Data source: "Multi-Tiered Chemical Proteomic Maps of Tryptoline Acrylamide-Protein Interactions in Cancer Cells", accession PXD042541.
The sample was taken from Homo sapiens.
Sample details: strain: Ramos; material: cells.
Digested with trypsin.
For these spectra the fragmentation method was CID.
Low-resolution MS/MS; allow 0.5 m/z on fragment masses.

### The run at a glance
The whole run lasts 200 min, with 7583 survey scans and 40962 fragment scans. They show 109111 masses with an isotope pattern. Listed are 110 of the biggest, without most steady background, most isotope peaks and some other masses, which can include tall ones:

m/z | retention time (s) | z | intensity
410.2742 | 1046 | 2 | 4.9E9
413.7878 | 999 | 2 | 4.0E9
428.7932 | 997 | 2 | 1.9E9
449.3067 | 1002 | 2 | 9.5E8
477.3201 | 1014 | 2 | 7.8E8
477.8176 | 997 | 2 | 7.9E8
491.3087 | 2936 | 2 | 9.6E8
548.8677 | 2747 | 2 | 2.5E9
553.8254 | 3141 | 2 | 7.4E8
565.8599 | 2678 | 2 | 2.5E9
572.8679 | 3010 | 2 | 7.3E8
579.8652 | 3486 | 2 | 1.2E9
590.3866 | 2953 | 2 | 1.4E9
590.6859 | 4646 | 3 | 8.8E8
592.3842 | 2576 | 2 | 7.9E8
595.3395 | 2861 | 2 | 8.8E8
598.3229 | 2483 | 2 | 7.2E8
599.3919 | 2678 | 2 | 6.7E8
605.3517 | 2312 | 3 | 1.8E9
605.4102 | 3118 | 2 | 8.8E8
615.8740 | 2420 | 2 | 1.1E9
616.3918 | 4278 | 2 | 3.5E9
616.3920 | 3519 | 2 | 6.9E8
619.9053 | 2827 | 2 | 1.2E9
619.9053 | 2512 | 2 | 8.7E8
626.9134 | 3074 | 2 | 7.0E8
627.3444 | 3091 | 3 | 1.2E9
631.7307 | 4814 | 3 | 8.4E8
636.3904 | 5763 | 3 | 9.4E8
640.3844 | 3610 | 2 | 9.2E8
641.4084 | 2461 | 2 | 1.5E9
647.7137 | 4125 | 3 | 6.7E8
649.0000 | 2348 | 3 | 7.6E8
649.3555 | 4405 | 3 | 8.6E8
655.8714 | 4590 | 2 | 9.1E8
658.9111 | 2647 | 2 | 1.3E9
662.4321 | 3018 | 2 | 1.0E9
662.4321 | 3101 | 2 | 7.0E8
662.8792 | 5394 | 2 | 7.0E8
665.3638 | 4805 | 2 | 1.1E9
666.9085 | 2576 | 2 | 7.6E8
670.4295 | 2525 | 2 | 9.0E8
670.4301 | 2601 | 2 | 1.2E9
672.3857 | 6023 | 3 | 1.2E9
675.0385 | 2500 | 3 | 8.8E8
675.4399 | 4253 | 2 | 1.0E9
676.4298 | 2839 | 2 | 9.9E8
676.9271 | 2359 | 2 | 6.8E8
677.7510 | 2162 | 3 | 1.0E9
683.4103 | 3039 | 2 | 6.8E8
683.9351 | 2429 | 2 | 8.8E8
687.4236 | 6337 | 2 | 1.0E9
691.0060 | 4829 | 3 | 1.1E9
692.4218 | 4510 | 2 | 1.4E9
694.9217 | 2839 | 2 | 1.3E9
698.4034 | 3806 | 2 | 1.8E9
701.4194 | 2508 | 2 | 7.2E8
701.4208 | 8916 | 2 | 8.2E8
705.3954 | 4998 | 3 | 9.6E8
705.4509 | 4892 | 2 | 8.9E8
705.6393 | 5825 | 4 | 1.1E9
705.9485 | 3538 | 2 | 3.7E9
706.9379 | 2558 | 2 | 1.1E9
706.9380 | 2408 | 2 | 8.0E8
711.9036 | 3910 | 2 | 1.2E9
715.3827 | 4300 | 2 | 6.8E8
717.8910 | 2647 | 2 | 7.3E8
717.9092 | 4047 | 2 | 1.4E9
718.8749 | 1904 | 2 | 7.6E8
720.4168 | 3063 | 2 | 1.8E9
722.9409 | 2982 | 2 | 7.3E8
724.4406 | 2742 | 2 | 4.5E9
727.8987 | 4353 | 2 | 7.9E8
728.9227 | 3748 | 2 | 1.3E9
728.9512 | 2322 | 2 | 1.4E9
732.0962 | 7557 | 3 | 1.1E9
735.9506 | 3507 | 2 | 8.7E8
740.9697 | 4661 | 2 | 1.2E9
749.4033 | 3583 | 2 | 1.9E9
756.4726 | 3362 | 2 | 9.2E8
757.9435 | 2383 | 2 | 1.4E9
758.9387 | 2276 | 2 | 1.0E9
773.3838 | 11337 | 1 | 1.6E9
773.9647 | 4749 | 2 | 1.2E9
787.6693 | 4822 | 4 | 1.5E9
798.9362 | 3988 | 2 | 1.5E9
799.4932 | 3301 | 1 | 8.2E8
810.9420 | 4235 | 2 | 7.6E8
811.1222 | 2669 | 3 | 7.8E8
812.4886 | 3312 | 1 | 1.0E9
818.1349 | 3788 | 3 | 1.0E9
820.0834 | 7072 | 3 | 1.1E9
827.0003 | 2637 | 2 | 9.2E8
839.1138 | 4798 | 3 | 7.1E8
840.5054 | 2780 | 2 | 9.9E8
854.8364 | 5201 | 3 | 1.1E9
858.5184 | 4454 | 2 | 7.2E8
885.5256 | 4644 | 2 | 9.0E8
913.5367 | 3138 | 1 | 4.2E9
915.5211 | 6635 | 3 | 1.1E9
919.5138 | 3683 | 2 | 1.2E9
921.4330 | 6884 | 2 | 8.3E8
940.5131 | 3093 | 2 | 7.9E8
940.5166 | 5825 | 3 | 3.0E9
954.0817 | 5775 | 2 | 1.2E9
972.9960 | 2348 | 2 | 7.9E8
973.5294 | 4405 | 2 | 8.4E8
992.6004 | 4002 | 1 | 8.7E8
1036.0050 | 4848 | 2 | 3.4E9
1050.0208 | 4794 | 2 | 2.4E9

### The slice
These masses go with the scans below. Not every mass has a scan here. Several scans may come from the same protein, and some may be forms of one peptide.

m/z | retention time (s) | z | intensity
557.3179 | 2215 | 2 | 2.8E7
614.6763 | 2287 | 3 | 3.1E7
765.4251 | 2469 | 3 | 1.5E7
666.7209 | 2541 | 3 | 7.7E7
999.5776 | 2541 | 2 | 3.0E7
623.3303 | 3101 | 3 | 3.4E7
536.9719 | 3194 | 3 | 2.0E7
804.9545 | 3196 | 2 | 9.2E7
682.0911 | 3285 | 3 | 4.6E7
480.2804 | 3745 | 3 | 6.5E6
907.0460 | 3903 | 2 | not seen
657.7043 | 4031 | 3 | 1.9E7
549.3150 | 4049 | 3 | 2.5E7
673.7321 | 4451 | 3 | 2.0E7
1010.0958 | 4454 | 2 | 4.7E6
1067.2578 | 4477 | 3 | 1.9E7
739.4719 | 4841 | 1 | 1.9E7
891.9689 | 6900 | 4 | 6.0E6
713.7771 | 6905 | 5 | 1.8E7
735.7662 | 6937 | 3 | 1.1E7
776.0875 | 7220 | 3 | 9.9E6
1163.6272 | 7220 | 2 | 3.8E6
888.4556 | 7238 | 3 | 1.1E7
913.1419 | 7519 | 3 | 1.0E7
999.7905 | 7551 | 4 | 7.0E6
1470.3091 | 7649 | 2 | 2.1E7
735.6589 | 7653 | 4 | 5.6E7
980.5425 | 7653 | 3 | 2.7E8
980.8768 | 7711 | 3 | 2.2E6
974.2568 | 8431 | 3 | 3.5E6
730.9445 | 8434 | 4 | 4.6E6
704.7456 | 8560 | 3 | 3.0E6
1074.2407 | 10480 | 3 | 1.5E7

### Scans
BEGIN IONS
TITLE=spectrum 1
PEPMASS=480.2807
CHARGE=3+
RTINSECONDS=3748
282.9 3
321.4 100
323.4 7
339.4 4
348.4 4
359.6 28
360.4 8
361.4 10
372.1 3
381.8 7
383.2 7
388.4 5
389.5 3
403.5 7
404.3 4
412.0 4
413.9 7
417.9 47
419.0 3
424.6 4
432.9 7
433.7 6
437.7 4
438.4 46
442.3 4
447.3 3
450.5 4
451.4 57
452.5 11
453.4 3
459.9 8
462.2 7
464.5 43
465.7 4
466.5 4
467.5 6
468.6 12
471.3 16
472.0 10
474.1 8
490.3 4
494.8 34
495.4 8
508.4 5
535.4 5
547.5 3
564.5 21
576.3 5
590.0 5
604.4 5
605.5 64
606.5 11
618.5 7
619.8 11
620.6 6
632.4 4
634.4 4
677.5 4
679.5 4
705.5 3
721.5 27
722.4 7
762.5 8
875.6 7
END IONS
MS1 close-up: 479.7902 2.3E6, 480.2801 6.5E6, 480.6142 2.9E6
Identified fragments: y1 at 451.4, y2 at 564.5, y3 at 677.5, b4 at 471.3, b5 at 634.4, b6 at 762.5, b7 at 875.6, b7++ at 438.4, b8++ at 494.8, y1 13C at 452.5
Best hit: VENQYQLLK[+304.2071]
ID confidence: 98%
Next best: n/a
Source protein: Isoform 4 of Inhibitor of nuclear factor kappa-B kinase-interacting protein (IKBIP, Q70UQ0-4) (or a close relative)

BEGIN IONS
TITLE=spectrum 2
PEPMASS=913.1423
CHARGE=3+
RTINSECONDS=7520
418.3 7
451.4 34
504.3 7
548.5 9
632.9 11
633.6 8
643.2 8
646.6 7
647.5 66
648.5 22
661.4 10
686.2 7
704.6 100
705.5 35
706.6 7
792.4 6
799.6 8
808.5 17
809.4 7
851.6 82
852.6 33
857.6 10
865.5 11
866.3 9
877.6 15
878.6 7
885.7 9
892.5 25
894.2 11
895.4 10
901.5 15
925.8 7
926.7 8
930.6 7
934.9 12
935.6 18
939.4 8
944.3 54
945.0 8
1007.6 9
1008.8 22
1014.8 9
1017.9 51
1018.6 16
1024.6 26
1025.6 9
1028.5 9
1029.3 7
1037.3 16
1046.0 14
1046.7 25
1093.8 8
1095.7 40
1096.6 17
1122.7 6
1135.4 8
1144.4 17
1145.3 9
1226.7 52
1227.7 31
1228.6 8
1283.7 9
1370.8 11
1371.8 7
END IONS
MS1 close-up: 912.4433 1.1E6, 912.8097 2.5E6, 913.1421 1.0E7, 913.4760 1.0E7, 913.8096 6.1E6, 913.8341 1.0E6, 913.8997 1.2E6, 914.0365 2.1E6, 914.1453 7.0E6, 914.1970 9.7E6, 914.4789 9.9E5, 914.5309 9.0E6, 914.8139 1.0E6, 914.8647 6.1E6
Identified fragments: y1 at 451.4, y3 at 647.5, y4 at 704.6, y5 at 851.6, y8 at 1122.7, y15++ at 857.6, b5 at 877.6, b6 at 1024.6, b7 at 1095.7, b8 at 1226.7, b9 at 1283.7, b10 at 1370.8, b13++ at 808.5, b16++ at 944.3, b17++ at 1017.9, b18++ at 1046.0, b20++ at 1144.4, b13-H2O++ at 799.6, b15-H2O++ at 885.7, y7 or b6-NH3 at 1007.6, y3 13C at 648.5, y4 13C at 705.5, y5 13C at 852.6, b5 13C at 878.6, b6 13C at 1025.6, b7 13C at 1096.6, b8 13C at 1227.7, b10 13C at 1371.8
Best hit: [+304.2071]-TNLDEFAMGSGSTDGVFGPVK[+304.2071]
ID confidence: 99%
Next best: n/a
Source protein: Glutamyl-tRNA(Gln) amidotransferase subunit A, mitochondrial (QRSL1, Q9H0R6)

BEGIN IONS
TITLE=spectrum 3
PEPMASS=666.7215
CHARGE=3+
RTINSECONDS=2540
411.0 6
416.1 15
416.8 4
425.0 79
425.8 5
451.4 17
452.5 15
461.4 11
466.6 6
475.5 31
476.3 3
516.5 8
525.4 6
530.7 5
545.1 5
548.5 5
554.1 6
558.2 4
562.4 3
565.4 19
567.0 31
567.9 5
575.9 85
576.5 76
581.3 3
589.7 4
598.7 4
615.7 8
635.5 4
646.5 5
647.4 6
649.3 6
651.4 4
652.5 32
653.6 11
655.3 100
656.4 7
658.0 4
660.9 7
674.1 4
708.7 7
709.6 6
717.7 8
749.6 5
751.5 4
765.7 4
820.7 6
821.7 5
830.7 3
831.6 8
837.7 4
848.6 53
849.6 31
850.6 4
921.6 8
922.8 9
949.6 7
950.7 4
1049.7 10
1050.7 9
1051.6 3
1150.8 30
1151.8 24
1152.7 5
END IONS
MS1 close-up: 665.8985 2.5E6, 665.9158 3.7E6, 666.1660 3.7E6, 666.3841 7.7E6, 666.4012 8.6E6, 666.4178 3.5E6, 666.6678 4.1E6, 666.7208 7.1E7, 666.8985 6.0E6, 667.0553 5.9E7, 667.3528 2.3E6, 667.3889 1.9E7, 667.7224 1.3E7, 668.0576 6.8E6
Identified fragments: y1 at 451.4, y2 at 565.4, y3 at 652.5, y5 at 848.6, y5++ at 425.0, y6 at 949.6, y6++ at 475.5, b4 at 749.6, b5 at 820.7, b6 at 921.6, b6++ at 461.4, b7 at 1049.7, b7++ at 525.4, b8 at 1150.8, b8++ at 575.9, b10++ at 674.1, b11++ at 717.7, y3-NH3 at 635.5, y5-H2O at 830.7, y5-NH3 at 831.6, b8-H2O++ at 567.0, b9-H2O++ at 615.7, y3 13C at 653.6, y5 13C at 849.6, y6 13C at 950.7, b8 13C at 1151.8
Best hit: [+304.2071]-LTTEATQTPVSNK[+304.2071]
ID confidence: 99%
Next best: n/a
Source protein: Nucleolar and spindle-associated protein 1 (NUSAP1, Q9BXS6)

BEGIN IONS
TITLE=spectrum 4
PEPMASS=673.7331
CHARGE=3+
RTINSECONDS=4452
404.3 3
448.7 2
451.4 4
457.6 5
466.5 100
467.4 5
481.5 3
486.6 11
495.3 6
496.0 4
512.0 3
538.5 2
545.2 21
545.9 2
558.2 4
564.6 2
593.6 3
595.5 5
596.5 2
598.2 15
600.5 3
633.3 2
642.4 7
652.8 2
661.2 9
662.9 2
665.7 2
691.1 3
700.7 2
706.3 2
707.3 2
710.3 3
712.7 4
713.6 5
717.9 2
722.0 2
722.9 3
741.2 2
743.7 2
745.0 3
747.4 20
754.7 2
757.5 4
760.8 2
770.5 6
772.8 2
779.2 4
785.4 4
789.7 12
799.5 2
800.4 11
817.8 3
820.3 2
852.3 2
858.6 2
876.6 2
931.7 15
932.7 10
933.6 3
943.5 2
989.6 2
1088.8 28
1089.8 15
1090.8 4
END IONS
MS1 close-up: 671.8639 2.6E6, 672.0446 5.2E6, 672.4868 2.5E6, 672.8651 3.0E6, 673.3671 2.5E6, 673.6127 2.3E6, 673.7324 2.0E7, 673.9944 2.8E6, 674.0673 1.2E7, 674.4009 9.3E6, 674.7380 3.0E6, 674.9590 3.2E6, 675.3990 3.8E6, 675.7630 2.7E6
Identified fragments: y1 at 451.4, y3 at 595.5, y7 at 931.7, y7++ at 466.5, b4 at 789.7, b7 at 1088.8, b7++ at 545.2, b5-H2O at 858.6, y3 13C at 596.5, y7 13C at 932.7, b7 13C at 1089.8
Best hit: [+304.2071]-QQLDSLVPPAAGSK[+304.2071]
ID confidence: 99%
Next best: n/a
Source protein: TBCC domain-containing protein 1 (TBCCD1, Q9NVR7)

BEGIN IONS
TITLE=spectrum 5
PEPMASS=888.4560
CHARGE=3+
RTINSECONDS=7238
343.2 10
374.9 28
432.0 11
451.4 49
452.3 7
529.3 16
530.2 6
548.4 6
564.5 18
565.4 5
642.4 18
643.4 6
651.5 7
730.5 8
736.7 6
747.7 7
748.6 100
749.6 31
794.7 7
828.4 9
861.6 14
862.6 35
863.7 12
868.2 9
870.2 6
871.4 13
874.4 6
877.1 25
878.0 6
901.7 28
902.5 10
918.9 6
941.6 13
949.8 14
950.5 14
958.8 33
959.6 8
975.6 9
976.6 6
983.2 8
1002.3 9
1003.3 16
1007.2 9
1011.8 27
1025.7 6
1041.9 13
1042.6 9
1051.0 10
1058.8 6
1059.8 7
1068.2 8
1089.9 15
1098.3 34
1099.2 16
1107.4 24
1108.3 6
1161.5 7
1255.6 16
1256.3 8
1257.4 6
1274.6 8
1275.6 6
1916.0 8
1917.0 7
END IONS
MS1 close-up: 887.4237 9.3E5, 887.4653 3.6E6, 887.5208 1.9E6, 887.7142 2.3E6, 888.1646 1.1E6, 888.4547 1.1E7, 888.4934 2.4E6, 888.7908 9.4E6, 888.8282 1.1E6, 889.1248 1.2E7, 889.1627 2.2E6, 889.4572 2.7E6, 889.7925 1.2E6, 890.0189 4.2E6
Identified fragments: no assignments
Best hit: no reliable match

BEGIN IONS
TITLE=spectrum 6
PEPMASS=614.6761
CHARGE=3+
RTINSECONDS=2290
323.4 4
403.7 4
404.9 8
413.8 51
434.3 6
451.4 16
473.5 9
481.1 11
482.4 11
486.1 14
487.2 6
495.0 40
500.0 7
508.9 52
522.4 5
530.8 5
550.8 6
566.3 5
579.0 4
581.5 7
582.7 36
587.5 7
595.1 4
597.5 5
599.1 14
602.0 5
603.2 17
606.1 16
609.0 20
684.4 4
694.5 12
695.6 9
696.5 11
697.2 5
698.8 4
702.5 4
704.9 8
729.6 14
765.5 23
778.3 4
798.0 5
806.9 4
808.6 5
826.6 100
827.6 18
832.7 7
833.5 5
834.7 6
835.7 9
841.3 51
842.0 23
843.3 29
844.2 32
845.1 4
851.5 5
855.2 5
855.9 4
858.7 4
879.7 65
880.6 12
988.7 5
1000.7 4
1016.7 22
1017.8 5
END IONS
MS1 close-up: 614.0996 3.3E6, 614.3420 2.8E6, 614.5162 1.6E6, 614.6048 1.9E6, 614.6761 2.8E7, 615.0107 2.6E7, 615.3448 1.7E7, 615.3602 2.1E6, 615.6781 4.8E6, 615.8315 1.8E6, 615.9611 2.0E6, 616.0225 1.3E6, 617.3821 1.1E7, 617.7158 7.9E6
Identified fragments: y1 at 451.4, y3 at 729.6, y4 at 826.6, y4++ at 413.8, y5++ at 482.4, b1 at 434.3, b2 at 581.5, b3 at 694.5, b4 at 765.5, b5 at 879.7, b6 at 1016.7, b6++ at 508.9, y2-NH3 at 597.5, y4-H2O at 808.6, y5-H2O++ at 473.5, b8-H2O++ at 606.1, prec-H2O+++ at 609.0, y4 13C at 827.6, b5 13C at 880.6, b6 13C at 1017.8
Best hit: [+304.2071]-EFIANHPDYK[+304.2071]
ID confidence: 99%
Next best: n/a
Source protein: Glutamate--cysteine ligase catalytic subunit (GCLC, P48506)

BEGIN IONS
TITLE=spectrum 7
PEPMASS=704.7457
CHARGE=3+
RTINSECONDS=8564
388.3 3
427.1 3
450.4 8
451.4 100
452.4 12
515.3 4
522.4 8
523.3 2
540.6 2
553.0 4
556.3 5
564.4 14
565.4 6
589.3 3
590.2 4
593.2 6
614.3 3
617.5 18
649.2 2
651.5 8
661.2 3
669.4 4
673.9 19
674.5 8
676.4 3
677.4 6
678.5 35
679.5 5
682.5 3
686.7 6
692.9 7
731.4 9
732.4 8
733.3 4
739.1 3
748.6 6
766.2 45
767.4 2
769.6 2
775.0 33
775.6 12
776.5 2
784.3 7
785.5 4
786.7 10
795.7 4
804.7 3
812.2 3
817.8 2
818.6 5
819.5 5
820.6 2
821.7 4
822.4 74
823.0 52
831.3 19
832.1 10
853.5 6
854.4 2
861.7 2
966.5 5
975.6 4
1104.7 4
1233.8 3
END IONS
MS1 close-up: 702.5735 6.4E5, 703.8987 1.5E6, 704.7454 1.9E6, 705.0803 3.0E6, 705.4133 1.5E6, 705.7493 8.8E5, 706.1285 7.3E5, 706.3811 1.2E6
Identified fragments: y1 at 451.4, y2 at 564.4, y3 at 651.5, y9++ at 669.4, b3 at 678.5, b4 at 775.6, b6 at 975.6, b7 at 1104.7, b8++ at 617.5, b9++ at 673.9, b10++ at 731.4, y4-H2O at 748.6, b11-H2O++ at 766.2, y12++ or b12++ at 831.3, b3 13C at 679.5, b4 13C at 776.5
Best hit: [+304.2071]-M[+15.9949]IIPSLEELDSLK[+304.2071]
ID confidence: 99%
Next best: n/a
Source protein: Nucleolar and spindle-associated protein 1 (NUSAP1, Q9BXS6)

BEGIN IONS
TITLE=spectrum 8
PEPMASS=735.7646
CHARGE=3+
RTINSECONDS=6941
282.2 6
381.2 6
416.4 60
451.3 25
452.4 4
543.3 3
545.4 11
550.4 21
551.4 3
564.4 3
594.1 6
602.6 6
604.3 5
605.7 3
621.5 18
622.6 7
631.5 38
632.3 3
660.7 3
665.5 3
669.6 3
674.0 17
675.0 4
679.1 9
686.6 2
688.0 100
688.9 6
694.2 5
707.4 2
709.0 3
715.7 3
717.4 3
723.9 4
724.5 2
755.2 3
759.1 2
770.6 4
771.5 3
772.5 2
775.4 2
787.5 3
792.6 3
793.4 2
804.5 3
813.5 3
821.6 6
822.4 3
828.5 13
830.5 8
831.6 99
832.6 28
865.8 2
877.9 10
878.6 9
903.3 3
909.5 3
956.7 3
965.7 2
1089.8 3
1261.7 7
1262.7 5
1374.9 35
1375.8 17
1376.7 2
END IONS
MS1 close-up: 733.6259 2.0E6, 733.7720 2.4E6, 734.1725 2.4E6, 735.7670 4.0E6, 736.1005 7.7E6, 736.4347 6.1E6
Identified fragments: y1 at 451.3, y2 at 550.4, y3 at 621.5, y5 at 831.6, y5++ at 416.4, y14++ at 865.8, b3 at 604.3, b5 at 804.5, b8++ at 545.4, b10 at 1261.7, b10++ at 631.5, b11 at 1374.9, b11++ at 688.0, b14++ at 828.5, b15++ at 877.9, y5-H2O at 813.5, b5-NH3 at 787.5, b11-H2O++ at 679.1, y1 13C at 452.4, y2 13C at 551.4, y3 13C at 622.6, y5 13C at 832.6, b10 13C at 1262.7, b11 13C at 1375.8
Best hit: [+304.2071]-NGQSLGDLDGIPIAVK[+304.2071]
ID confidence: 99%
Next best: n/a
Source protein: Glutamyl-tRNA(Gln) amidotransferase subunit A, mitochondrial (QRSL1, Q9H0R6)

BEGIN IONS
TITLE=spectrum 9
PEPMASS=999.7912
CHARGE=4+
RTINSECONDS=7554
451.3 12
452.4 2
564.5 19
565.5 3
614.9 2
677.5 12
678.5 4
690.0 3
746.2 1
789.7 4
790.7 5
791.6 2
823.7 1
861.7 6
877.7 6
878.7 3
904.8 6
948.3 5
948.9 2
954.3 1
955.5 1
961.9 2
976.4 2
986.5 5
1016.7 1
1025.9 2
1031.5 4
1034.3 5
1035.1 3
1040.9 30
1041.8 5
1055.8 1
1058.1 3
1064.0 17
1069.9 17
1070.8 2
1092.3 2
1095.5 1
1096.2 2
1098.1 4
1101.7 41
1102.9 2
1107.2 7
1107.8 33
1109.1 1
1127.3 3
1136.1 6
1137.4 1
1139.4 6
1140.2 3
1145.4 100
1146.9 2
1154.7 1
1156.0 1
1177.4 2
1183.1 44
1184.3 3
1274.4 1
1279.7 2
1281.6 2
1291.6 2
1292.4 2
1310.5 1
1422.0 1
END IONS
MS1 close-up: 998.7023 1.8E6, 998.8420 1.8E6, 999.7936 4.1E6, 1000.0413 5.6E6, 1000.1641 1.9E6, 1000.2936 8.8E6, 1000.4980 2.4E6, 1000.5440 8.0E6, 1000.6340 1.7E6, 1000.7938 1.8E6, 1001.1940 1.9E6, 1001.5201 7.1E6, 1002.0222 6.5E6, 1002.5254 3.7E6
Identified fragments: y1 at 451.3, y2 at 564.5, y3 at 677.5, y4 at 790.7, y5 at 877.7, y23+++ at 1101.7, b14++ at 1127.3, b22+++ at 1069.9, y6 or b21+++ at 1040.9, y1 13C at 452.4, y2 13C at 565.5, y3 13C at 678.5, y4 13C at 791.6, y5 13C at 878.7
Best hit: [+304.2071]-EFIANHPDYK[+304.2071]QDSVITDEMNYSLILK[+304.2071]
ID confidence: 99%
Next best: n/a
Source protein: Glutamate--cysteine ligase catalytic subunit (GCLC, P48506)

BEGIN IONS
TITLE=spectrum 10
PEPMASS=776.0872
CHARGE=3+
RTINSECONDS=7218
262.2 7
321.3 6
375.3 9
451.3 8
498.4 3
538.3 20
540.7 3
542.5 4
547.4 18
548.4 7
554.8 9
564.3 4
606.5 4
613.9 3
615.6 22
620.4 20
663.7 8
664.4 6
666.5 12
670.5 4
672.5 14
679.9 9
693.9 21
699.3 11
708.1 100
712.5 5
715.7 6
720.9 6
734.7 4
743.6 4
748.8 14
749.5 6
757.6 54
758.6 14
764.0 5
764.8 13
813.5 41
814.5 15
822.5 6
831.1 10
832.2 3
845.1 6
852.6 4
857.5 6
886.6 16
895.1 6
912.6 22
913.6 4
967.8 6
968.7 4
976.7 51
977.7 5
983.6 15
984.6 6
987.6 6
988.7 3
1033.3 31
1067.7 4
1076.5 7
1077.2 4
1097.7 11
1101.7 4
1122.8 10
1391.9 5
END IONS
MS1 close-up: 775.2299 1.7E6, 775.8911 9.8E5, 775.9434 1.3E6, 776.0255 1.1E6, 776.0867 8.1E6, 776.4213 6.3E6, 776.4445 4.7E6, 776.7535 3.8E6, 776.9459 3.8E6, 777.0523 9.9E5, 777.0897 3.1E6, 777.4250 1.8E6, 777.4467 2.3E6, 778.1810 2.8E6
Identified fragments: y2 at 262.2, y3 at 375.3, y4 at 538.3, y5 at 666.5, y6 at 813.5, y7 at 912.6, y8 at 983.6, y9 at 1097.7, y11++ at 670.5, y12++ at 720.9, b2 at 547.4, b5 at 886.6, b6 at 987.6, b7 at 1101.7, b8++ at 615.6, b9++ at 672.5, b10++ at 708.1, b12++ at 831.1, b13++ at 895.1, b14++ at 976.7, b15++ at 1033.3, b8-H2O++ at 606.5, b9-H2O++ at 663.7, b14-H2O++ at 967.8, b16-H2O++ at 1067.7, b11++ or b4 at 757.6, b2 13C at 548.4, y6 13C at 814.5, y7 13C at 913.6, y8 13C at 984.6, b6 13C at 988.7
Best hit: [+304.2071]-LEPIETNQNAVFQYISR
ID confidence: 99%
Next best: n/a
Source protein: Zinc finger protein 800 (ZNF800, Q2TB10)

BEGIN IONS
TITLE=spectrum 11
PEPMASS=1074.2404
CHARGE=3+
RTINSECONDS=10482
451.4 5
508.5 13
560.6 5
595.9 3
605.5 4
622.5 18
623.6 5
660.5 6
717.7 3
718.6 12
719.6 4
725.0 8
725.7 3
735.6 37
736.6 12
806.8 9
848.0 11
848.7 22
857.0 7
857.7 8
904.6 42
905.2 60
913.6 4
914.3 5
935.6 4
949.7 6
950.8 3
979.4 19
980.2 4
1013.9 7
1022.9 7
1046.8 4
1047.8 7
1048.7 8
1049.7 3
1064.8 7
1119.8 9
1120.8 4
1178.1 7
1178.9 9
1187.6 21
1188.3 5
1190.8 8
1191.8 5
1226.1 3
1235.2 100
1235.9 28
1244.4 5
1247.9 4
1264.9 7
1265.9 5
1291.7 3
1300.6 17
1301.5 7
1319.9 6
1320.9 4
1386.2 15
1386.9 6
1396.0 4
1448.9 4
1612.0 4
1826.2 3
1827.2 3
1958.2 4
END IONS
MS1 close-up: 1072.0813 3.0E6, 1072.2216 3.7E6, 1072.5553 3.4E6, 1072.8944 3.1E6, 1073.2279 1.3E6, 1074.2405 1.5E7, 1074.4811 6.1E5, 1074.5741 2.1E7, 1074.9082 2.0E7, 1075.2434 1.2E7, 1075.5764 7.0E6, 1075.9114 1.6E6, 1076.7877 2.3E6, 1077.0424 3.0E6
Identified fragments: y1 at 451.4, y2 at 508.5, y3 at 622.5, y4 at 735.6, y5 at 848.7, y6 at 949.7, y7 at 1064.8, y9 at 1264.9, y10 at 1396.0, b6 at 935.6, b7 at 1048.7, b8 at 1119.8, b9 at 1190.8, b10 at 1319.9, b11 at 1448.9, b12 at 1612.0, b12++ at 806.8, b13++ at 857.0, b14 at 1826.2, b14++ at 913.6, b15++ at 979.4, b16++ at 1022.9, b21++ at 1300.6, y3-NH3 at 605.5, y4-H2O at 717.7, y4-NH3 at 718.6, y7-H2O at 1046.8, y7-NH3 at 1047.8, y9-NH3 at 1247.9, b13-H2O++ at 848.0, b14-H2O++ at 904.6, y3 13C at 623.6, y4-NH3 13C at 719.6, y4 13C at 736.6, y6 13C at 950.8, b7 13C at 1049.7, b8 13C at 1120.8, b9 13C at 1191.8, y9 13C at 1265.9, b10 13C at 1320.9, b14 13C at 1827.2
Best hit: [+304.2071]-AQNSTELAAEEYTLMSIDTIINGK[+304.2071]
ID confidence: 99%
Next best: n/a
Source protein: Glutamate--cysteine ligase catalytic subunit (GCLC, P48506)

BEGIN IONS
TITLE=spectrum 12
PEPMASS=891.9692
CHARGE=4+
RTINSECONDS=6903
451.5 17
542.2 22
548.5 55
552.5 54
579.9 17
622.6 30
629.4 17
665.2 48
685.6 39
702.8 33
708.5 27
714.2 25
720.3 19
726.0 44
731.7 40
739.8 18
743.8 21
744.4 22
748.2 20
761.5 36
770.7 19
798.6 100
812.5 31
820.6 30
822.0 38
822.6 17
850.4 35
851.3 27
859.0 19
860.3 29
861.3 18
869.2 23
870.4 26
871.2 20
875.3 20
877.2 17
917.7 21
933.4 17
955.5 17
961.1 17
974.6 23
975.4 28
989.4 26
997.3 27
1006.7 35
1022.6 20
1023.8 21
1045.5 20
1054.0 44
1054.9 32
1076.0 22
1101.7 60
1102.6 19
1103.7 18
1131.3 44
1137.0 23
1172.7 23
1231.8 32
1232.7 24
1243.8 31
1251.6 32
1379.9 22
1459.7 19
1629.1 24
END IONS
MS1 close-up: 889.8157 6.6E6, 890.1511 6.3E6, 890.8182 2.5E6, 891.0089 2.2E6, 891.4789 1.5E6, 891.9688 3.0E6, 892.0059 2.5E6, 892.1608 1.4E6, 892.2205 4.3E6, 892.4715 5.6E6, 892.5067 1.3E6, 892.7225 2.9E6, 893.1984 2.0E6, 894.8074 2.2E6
Identified fragments: y4 at 548.5, y5 at 685.6, y9 at 1101.7, y10 at 1172.7, y11 at 1243.8, y13 at 1459.7, y19++ at 1076.0, y22++ at 1231.8, b7++ at 552.5, b10++ at 708.5, b12++ at 812.5, b13++ at 869.2, b14++ at 933.4, b15++ at 997.3, b15+++ at 665.2, b16++ at 1054.0, b16+++ at 702.8, b19+++ at 798.6, b24+++ at 961.1, b25+++ at 1006.7, b28+++ at 1131.3, y11++ or b14+++ at 622.6, y23+++ or b13-H2O++ at 860.3, y9 13C at 1102.6
Best hit: [+304.2071]-RVEELGDLAQAHIQQLSEAAGEDDHFLIR
ID confidence: 99%
Next best: n/a
Source protein: RAB7A-interacting MON1-CCZ1 complex subunit 1 (RIMOC1, A6NDU8)

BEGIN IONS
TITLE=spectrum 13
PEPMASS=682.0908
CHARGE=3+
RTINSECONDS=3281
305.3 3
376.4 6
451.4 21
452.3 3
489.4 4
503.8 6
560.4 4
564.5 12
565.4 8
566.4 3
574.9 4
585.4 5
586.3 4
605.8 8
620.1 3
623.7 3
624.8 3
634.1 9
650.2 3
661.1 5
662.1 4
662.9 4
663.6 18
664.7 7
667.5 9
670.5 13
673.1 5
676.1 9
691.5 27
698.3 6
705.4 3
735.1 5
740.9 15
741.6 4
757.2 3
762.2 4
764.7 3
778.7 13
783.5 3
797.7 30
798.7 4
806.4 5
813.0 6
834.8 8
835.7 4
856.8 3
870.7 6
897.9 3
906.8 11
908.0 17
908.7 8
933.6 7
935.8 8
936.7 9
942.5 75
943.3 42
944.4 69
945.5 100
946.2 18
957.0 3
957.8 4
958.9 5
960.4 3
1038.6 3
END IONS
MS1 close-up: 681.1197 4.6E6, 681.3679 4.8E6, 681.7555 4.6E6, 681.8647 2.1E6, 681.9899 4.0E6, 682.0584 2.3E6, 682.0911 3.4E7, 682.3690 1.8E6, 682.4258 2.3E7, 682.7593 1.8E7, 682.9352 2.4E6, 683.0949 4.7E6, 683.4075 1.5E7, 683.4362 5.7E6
Identified fragments: y1 at 451.4, y2 at 564.5, y3 at 663.6, y4 at 778.7, y5++ at 605.8, y6++ at 670.5, y7++ at 735.1, b1 at 376.4, b2 at 489.4, b6++ at 634.1, b7++ at 691.5, b8++ at 740.9, b9++ at 797.7, prec-H2O+++ at 676.1, y1 13C at 452.3, y3 13C at 664.7
Best hit: [+304.2071]-ALSEEK[+304.2071]DVLK[+304.2071]
ID confidence: 99%
Next best: n/a
Source protein: Centrosomal protein of 55 kDa (CEP55, Q53EZ4)

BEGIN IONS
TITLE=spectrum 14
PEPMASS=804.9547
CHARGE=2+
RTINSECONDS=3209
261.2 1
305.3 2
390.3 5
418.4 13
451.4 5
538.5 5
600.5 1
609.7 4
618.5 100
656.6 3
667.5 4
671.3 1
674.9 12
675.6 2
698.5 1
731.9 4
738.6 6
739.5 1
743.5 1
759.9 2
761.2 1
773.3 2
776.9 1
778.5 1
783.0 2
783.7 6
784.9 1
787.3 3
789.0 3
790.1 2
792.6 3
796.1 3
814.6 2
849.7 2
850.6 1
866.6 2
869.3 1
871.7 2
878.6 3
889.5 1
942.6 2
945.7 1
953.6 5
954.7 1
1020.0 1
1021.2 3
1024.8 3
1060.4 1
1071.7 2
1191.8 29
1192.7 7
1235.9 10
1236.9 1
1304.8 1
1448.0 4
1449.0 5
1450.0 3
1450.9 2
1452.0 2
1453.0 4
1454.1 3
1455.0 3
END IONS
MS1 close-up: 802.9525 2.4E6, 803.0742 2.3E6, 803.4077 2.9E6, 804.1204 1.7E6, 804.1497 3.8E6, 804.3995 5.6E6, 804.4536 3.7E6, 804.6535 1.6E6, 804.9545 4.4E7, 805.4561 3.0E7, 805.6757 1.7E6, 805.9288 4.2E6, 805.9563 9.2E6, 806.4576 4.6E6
Identified fragments: y7 at 878.6, y10 at 1191.8, b1 at 418.4, b6 at 945.7, b5-H2O at 814.6, a1 at 390.3, prec-H2O++ at 796.1, y10 13C at 1192.7
Best hit: [+304.2071]-LPSETIQTYPR
ID confidence: 85%
Next best: n/a
Source protein: Lysine-rich coiled-coil protein 1 (KRCC1, Q9NPI7)

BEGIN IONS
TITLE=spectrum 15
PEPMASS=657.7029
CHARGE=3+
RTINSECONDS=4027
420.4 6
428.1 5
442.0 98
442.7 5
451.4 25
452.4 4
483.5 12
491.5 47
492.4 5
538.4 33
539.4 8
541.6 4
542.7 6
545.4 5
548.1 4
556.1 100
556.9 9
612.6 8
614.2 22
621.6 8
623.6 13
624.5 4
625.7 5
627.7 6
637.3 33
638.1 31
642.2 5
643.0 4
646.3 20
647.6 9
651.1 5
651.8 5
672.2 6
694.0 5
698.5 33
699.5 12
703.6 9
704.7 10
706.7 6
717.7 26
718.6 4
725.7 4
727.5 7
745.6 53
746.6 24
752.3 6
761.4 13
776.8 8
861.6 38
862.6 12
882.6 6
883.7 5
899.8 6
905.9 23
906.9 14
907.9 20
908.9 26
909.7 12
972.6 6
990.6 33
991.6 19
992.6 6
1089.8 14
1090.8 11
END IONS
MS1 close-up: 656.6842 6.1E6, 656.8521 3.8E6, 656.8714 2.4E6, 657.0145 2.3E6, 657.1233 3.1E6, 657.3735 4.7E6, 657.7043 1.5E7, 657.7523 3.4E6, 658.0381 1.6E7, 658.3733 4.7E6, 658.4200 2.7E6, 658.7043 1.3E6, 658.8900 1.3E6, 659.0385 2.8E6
Identified fragments: y1 at 451.4, y2 at 538.4, y3 at 698.5, y4 at 861.6, y5 at 990.6, y6 at 1089.8, y6++ at 545.4, y7++ at 614.2, b1 at 420.4, b4 at 745.6, b5 at 882.6, b5++ at 442.0, b6++ at 491.5, b7++ at 556.1, b8++ at 637.3, b9++ at 717.7, b10++ at 761.4, y5-H2O at 972.6, y1 13C at 452.4, y2 13C at 539.4, y3 13C at 699.5, b4 13C at 746.6, y4 13C at 862.6, y5 13C at 991.6, y6 13C at 1090.8
Best hit: [+304.2071]-DLLVHVEYC[+57.0215]SK[+304.2071]
ID confidence: 99%
Next best: n/a
Source protein: Centrosomal protein of 55 kDa (CEP55, Q53EZ4)

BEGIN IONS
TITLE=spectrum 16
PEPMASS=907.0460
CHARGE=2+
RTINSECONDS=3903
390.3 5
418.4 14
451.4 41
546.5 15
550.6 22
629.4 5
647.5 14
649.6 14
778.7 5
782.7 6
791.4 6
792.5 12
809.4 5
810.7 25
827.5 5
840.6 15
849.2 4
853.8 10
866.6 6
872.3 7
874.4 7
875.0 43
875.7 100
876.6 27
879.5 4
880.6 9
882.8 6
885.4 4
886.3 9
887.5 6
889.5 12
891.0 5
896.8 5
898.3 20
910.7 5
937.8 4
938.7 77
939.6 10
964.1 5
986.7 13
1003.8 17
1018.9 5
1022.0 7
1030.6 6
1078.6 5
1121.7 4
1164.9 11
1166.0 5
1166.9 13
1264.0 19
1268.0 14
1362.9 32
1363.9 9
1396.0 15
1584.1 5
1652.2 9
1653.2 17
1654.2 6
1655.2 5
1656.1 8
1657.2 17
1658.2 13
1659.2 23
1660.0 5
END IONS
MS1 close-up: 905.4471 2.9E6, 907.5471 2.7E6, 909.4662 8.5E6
Identified fragments: y1 at 451.4, y2 at 550.6, y3 at 649.6, y4 at 778.7, y5 at 875.7, y6 at 1003.8, y7 at 1166.9, y8 at 1268.0, y9 at 1396.0, b1 at 418.4, b2 at 546.5, b3 at 647.5, b4 at 810.7, b5 at 938.7, b7 at 1164.9, b8 at 1264.0, b9 at 1362.9, y6-NH3 at 986.7, b4-H2O at 792.5, a1 at 390.3, a4 at 782.7, a5 at 910.7, prec-H2O++ at 898.3, y5 13C at 876.6, b5 13C at 939.6, b7 13C at 1166.0, b9 13C at 1363.9
Best hit: [+304.2071]-LQTYQPEVVK[+304.2071]
ID confidence: 99%
Next best: n/a
Source protein: Nuclear receptor corepressor 1 (NCOR1, O75376)

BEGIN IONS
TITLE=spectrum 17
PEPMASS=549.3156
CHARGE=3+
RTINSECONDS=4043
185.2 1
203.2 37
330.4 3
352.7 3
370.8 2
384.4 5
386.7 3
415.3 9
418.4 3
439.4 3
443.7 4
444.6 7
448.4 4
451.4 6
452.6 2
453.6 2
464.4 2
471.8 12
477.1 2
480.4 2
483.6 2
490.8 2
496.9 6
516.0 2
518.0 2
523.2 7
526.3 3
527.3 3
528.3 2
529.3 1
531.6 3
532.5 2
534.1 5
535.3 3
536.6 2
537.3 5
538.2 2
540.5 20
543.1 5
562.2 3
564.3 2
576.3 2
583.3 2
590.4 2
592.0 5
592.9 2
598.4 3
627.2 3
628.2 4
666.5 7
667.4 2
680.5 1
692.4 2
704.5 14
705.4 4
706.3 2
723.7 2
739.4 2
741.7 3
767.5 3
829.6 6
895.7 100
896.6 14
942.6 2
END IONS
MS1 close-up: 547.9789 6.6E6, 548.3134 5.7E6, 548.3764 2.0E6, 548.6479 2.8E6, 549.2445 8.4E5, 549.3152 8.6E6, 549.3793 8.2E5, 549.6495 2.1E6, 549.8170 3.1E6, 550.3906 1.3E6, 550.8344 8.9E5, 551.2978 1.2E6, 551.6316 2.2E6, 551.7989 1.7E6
Identified fragments: y4 at 444.6, y6 at 704.5, y10++ at 543.1, b5 at 829.6, b5++ at 415.3, b6++ at 471.8, y6 13C at 705.4
Best hit: [+304.2071]-EQPLGLPYPATR
ID confidence: 90%
Next best: n/a
Source protein: Nuclear receptor corepressor 1 (NCOR1, O75376)

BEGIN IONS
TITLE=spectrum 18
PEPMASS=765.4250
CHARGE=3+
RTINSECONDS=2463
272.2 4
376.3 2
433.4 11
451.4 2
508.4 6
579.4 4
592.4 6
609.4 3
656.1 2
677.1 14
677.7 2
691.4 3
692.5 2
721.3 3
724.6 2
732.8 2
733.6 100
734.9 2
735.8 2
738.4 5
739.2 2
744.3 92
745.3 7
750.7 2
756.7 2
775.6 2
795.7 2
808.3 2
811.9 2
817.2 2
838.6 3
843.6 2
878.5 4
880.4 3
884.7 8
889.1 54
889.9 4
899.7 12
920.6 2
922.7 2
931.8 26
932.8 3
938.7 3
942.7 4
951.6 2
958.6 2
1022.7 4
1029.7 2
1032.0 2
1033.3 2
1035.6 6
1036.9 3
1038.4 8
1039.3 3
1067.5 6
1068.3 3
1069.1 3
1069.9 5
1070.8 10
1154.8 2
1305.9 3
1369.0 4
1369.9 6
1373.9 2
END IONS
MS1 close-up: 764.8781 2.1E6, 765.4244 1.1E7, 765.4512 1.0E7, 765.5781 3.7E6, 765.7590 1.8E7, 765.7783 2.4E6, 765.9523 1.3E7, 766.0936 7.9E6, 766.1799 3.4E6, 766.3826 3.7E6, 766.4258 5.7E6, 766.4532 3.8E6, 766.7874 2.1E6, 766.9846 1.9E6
Identified fragments: y1 at 451.4, y4 at 738.4, y6 at 942.7, y14++ at 931.8, b1 at 433.4, b9++ at 677.1, b10++ at 750.7, y3-NH3 at 592.4, y4 13C at 739.2
Best hit: [+304.2071]-QPPPRPFLDM[+15.9949]GEGTK[+304.2071]
ID confidence: 90%
Next best: n/a
Source protein: B-cell antigen receptor complex-associated protein alpha chain (CD79A, P11912)

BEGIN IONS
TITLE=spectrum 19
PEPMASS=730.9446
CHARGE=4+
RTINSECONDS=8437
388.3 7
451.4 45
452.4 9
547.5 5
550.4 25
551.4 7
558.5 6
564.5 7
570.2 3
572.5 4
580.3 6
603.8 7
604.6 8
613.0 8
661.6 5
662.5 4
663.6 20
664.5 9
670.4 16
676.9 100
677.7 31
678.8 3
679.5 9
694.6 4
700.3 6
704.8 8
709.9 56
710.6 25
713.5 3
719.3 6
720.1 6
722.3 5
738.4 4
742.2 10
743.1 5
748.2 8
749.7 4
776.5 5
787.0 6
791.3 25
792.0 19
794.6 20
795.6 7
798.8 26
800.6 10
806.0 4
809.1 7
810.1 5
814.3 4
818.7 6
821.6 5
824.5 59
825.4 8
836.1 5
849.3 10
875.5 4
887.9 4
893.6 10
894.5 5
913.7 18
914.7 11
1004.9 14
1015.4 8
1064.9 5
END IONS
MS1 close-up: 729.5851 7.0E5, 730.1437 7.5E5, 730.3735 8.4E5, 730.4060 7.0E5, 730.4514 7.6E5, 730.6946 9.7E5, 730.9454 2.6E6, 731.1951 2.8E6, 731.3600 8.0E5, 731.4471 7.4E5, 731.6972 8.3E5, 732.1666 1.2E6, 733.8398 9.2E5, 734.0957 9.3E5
Identified fragments: y1 at 451.4, y2 at 550.4, y3 at 679.5, y4 at 794.6, y5 at 893.6, y6++ at 663.6, y7++ at 720.1, y9++ at 849.3, y12++ at 1004.9, y12+++ at 670.4, b3 at 572.5, b5 at 800.6, b6 at 913.7, b9++ at 613.0, b10++ at 677.7, b11++ at 742.2, b12++ at 798.8, y4-H2O at 776.5, y1 13C at 452.4, y2 13C at 551.4, y4 13C at 795.6, y5 13C at 894.5, b6 13C at 914.7
Best hit: [+304.2071]-PGIVELPTLEELK[+304.2071]VDEVK[+304.2071]
ID confidence: 99%
Next best: n/a
Source protein: NADH dehydrogenase [ubiquinone] 1 alpha subcomplex subunit 8 (NDUFA8, P51970)

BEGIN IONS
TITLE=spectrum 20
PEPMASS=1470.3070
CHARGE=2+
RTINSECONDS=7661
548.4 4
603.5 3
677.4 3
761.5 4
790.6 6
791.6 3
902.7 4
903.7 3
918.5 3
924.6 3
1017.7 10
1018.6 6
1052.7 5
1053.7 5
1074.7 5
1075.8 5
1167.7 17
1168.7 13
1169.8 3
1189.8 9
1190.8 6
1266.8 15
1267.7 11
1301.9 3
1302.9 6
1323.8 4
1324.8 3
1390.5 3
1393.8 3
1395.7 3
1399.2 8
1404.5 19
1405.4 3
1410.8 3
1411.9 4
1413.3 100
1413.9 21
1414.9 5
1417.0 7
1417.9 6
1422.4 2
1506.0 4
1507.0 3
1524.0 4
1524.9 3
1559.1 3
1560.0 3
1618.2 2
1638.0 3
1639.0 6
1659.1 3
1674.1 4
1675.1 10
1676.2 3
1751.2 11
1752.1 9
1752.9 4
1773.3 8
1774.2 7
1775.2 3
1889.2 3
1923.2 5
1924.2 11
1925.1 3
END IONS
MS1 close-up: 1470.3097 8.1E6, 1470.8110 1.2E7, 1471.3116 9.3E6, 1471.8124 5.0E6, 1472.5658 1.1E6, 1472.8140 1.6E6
Identified fragments: y2 at 548.4, y3 at 677.4, y4 at 790.6, y5 at 918.5, y6 at 1017.7, y8 at 1189.8, y9 at 1302.9, y10 at 1417.0, y13 at 1674.1, y14 at 1773.3, b3 at 603.5, b5 at 761.5, b6 at 924.6, b7 at 1052.7, b8 at 1167.7, b9 at 1266.8, b10 at 1323.8, b11 at 1410.8, b12 at 1524.0, b13 at 1638.0, b14 at 1751.2, b16 at 1923.2, b11-NH3 at 1393.8, b12-H2O at 1506.0, y4 13C at 791.6, y6 13C at 1018.6, b8 13C at 1168.7, y8 13C at 1190.8, b9 13C at 1267.7, b10 13C at 1324.8, y10 13C at 1417.9, b12 13C at 1524.9, b14 13C at 1752.1, y14 13C at 1774.2
Best hit: [+304.2071]-GLQGTYQDVGSLNIGDVQLEK[+304.2071]P
ID confidence: 99%
Next best: n/a
Source protein: B-cell antigen receptor complex-associated protein alpha chain (CD79A, P11912)

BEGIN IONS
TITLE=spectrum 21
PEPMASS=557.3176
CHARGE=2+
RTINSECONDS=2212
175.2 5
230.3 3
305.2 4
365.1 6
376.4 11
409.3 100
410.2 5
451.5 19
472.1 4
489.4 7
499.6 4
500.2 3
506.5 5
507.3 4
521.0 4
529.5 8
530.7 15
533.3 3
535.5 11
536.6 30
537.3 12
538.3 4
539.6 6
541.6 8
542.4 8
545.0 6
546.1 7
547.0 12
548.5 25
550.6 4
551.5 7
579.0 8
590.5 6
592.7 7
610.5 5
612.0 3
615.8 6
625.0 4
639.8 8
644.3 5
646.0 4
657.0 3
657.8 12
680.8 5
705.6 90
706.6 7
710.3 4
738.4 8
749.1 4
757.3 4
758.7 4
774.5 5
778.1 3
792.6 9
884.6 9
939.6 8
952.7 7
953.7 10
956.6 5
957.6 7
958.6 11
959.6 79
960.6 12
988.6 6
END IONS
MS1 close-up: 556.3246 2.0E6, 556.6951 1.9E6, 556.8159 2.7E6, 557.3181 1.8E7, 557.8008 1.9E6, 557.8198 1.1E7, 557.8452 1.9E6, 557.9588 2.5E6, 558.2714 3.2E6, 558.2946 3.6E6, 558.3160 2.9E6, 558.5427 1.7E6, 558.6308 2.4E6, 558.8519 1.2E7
Identified fragments: y1 at 175.2, y3 at 409.3, y6 at 738.4, b1 at 376.4, b2 at 489.4, b3 at 590.5, b4 at 705.6, b5 at 792.6, b6 at 939.6, b5-H2O at 774.5, prec-H2O++ at 548.5, y3 13C at 410.2, b4 13C at 706.6
Best hit: [+304.2071]-ALTDSFR
ID confidence: 75%
Next best: n/a
Source protein: Sorcin (SRI, P30626), if the peptide is right

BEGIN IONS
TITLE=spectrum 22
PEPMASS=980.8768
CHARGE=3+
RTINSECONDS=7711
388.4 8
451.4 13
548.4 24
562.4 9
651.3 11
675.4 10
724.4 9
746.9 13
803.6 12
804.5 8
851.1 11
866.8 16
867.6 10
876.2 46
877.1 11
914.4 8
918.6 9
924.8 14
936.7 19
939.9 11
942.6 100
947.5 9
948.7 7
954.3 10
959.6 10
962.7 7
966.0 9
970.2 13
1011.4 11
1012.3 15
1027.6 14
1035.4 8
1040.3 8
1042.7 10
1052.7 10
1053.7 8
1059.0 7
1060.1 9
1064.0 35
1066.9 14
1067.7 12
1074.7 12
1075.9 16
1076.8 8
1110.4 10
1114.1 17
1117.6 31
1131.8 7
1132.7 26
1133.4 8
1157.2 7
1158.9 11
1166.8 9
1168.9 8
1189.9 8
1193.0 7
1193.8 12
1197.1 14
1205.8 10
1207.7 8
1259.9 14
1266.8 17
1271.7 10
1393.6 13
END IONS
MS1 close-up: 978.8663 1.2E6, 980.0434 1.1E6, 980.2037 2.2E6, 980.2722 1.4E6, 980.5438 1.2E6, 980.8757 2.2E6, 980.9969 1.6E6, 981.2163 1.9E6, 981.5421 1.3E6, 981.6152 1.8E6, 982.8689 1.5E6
Identified fragments: y2 at 548.4, y5 at 918.6, y7 at 1132.7, y8 at 1189.9, b6 at 924.8, b7 at 1052.7, b9 at 1266.8, b14++ at 876.2, b18++ at 1075.9, b20++ at 1197.1, y18-H2O++ at 1131.8, b7 13C at 1053.7
Best hit: [+304.2071]-GLQGTYQDVGSLNIGDVQLEK[+304.2071]P selected as M+1
ID confidence: 80%
Next best: n/a
Source protein: B-cell antigen receptor complex-associated protein alpha chain (CD79A, P11912), if the peptide is right

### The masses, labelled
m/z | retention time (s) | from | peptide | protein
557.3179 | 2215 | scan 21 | [+304.2071]-ALTDSFR (uncertain) | SRI, if the peptide is right
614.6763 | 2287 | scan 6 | [+304.2071]-EFIANHPDYK[+304.2071] | GCLC
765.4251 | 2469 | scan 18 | [+304.2071]-QPPPRPFLDM[+15.9949]GEGTK[+304.2071] | CD79A
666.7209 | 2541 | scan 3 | [+304.2071]-LTTEATQTPVSNK[+304.2071] | NUSAP1
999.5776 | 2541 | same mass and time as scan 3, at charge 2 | [+304.2071]-LTTEATQTPVSNK[+304.2071] | NUSAP1
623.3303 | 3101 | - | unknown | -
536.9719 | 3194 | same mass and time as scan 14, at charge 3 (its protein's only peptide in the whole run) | [+304.2071]-LPSETIQTYPR | KRCC1 (rests on one peptide)
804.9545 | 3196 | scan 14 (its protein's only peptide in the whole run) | [+304.2071]-LPSETIQTYPR | KRCC1 (rests on one peptide)
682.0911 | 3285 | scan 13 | [+304.2071]-ALSEEK[+304.2071]DVLK[+304.2071] | CEP55
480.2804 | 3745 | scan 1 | VENQYQLLK[+304.2071] | IKBIP (or a close relative)
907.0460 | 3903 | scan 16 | [+304.2071]-LQTYQPEVVK[+304.2071] | NCOR1
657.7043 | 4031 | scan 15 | [+304.2071]-DLLVHVEYC[+57.0215]SK[+304.2071] | CEP55
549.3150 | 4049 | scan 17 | [+304.2071]-EQPLGLPYPATR | NCOR1
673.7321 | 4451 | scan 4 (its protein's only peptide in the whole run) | [+304.2071]-QQLDSLVPPAAGSK[+304.2071] | TBCCD1 (rests on one peptide)
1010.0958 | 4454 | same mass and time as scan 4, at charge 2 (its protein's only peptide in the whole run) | [+304.2071]-QQLDSLVPPAAGSK[+304.2071] | TBCCD1 (rests on one peptide)
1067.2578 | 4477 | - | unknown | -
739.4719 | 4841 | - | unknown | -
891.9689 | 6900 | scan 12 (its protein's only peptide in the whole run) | [+304.2071]-RVEELGDLAQAHIQQLSEAAGEDDHFLIR | RIMOC1 (rests on one peptide)
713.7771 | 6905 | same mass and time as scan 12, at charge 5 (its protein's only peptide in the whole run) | [+304.2071]-RVEELGDLAQAHIQQLSEAAGEDDHFLIR | RIMOC1 (rests on one peptide)
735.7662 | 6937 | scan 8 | [+304.2071]-NGQSLGDLDGIPIAVK[+304.2071] | QRSL1
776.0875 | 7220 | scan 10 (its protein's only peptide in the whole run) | [+304.2071]-LEPIETNQNAVFQYISR | ZNF800 (rests on one peptide)
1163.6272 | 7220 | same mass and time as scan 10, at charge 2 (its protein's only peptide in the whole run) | [+304.2071]-LEPIETNQNAVFQYISR | ZNF800 (rests on one peptide)
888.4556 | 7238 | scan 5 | unknown | -
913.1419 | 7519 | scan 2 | [+304.2071]-TNLDEFAMGSGSTDGVFGPVK[+304.2071] | QRSL1
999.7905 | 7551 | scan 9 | [+304.2071]-EFIANHPDYK[+304.2071]QDSVITDEMNYSLILK[+304.2071] | GCLC
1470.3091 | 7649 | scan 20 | [+304.2071]-GLQGTYQDVGSLNIGDVQLEK[+304.2071]P | CD79A
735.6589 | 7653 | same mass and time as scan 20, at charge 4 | [+304.2071]-GLQGTYQDVGSLNIGDVQLEK[+304.2071]P | CD79A
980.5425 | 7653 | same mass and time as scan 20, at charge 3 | [+304.2071]-GLQGTYQDVGSLNIGDVQLEK[+304.2071]P | CD79A
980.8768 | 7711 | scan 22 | [+304.2071]-GLQGTYQDVGSLNIGDVQLEK[+304.2071]P selected as M+1 (uncertain) | CD79A, if the peptide is right
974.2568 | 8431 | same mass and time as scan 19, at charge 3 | [+304.2071]-PGIVELPTLEELK[+304.2071]VDEVK[+304.2071] | NDUFA8
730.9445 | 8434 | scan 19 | [+304.2071]-PGIVELPTLEELK[+304.2071]VDEVK[+304.2071] | NDUFA8
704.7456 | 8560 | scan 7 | [+304.2071]-M[+15.9949]IIPSLEELDSLK[+304.2071] | NUSAP1
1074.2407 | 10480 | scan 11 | [+304.2071]-AQNSTELAAEEYTLMSIDTIINGK[+304.2071] | GCLC

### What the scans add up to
- Scans 2 and 8: 2 peptides of Glutamyl-tRNA(Gln) amidotransferase subunit A, mitochondrial (QRSL1, Q9H0R6). These scans cover residues 61-76 and 119-139 of its 528 residues.
- Scans 3 and 7: 2 peptides of Nucleolar and spindle-associated protein 1 (NUSAP1, Q9BXS6). These scans cover residues 1-13 and 342-354 of its 441 residues.
- Scans 6, 9 and 11: 3 peptides of Glutamate--cysteine ligase catalytic subunit (GCLC, P48506). These scans cover residues 504-527 and 579-604 of its 637 residues.
- Scans 13 and 15: 2 peptides of Centrosomal protein of 55 kDa (CEP55, Q53EZ4). These scans cover residues 120-129 and 454-464 of its 464 residues.
- Scans 16 and 17: 2 peptides of Nuclear receptor corepressor 1 (NCOR1, O75376). These scans cover residues 1639-1650 and 1989-1998 of its 2440 residues.
- Scans 18 and 20: 2 peptides of B-cell antigen receptor complex-associated protein alpha chain (CD79A, P11912). These scans cover residues 127-141 and 205-226 of its 226 residues. Scan 22 may belong here too.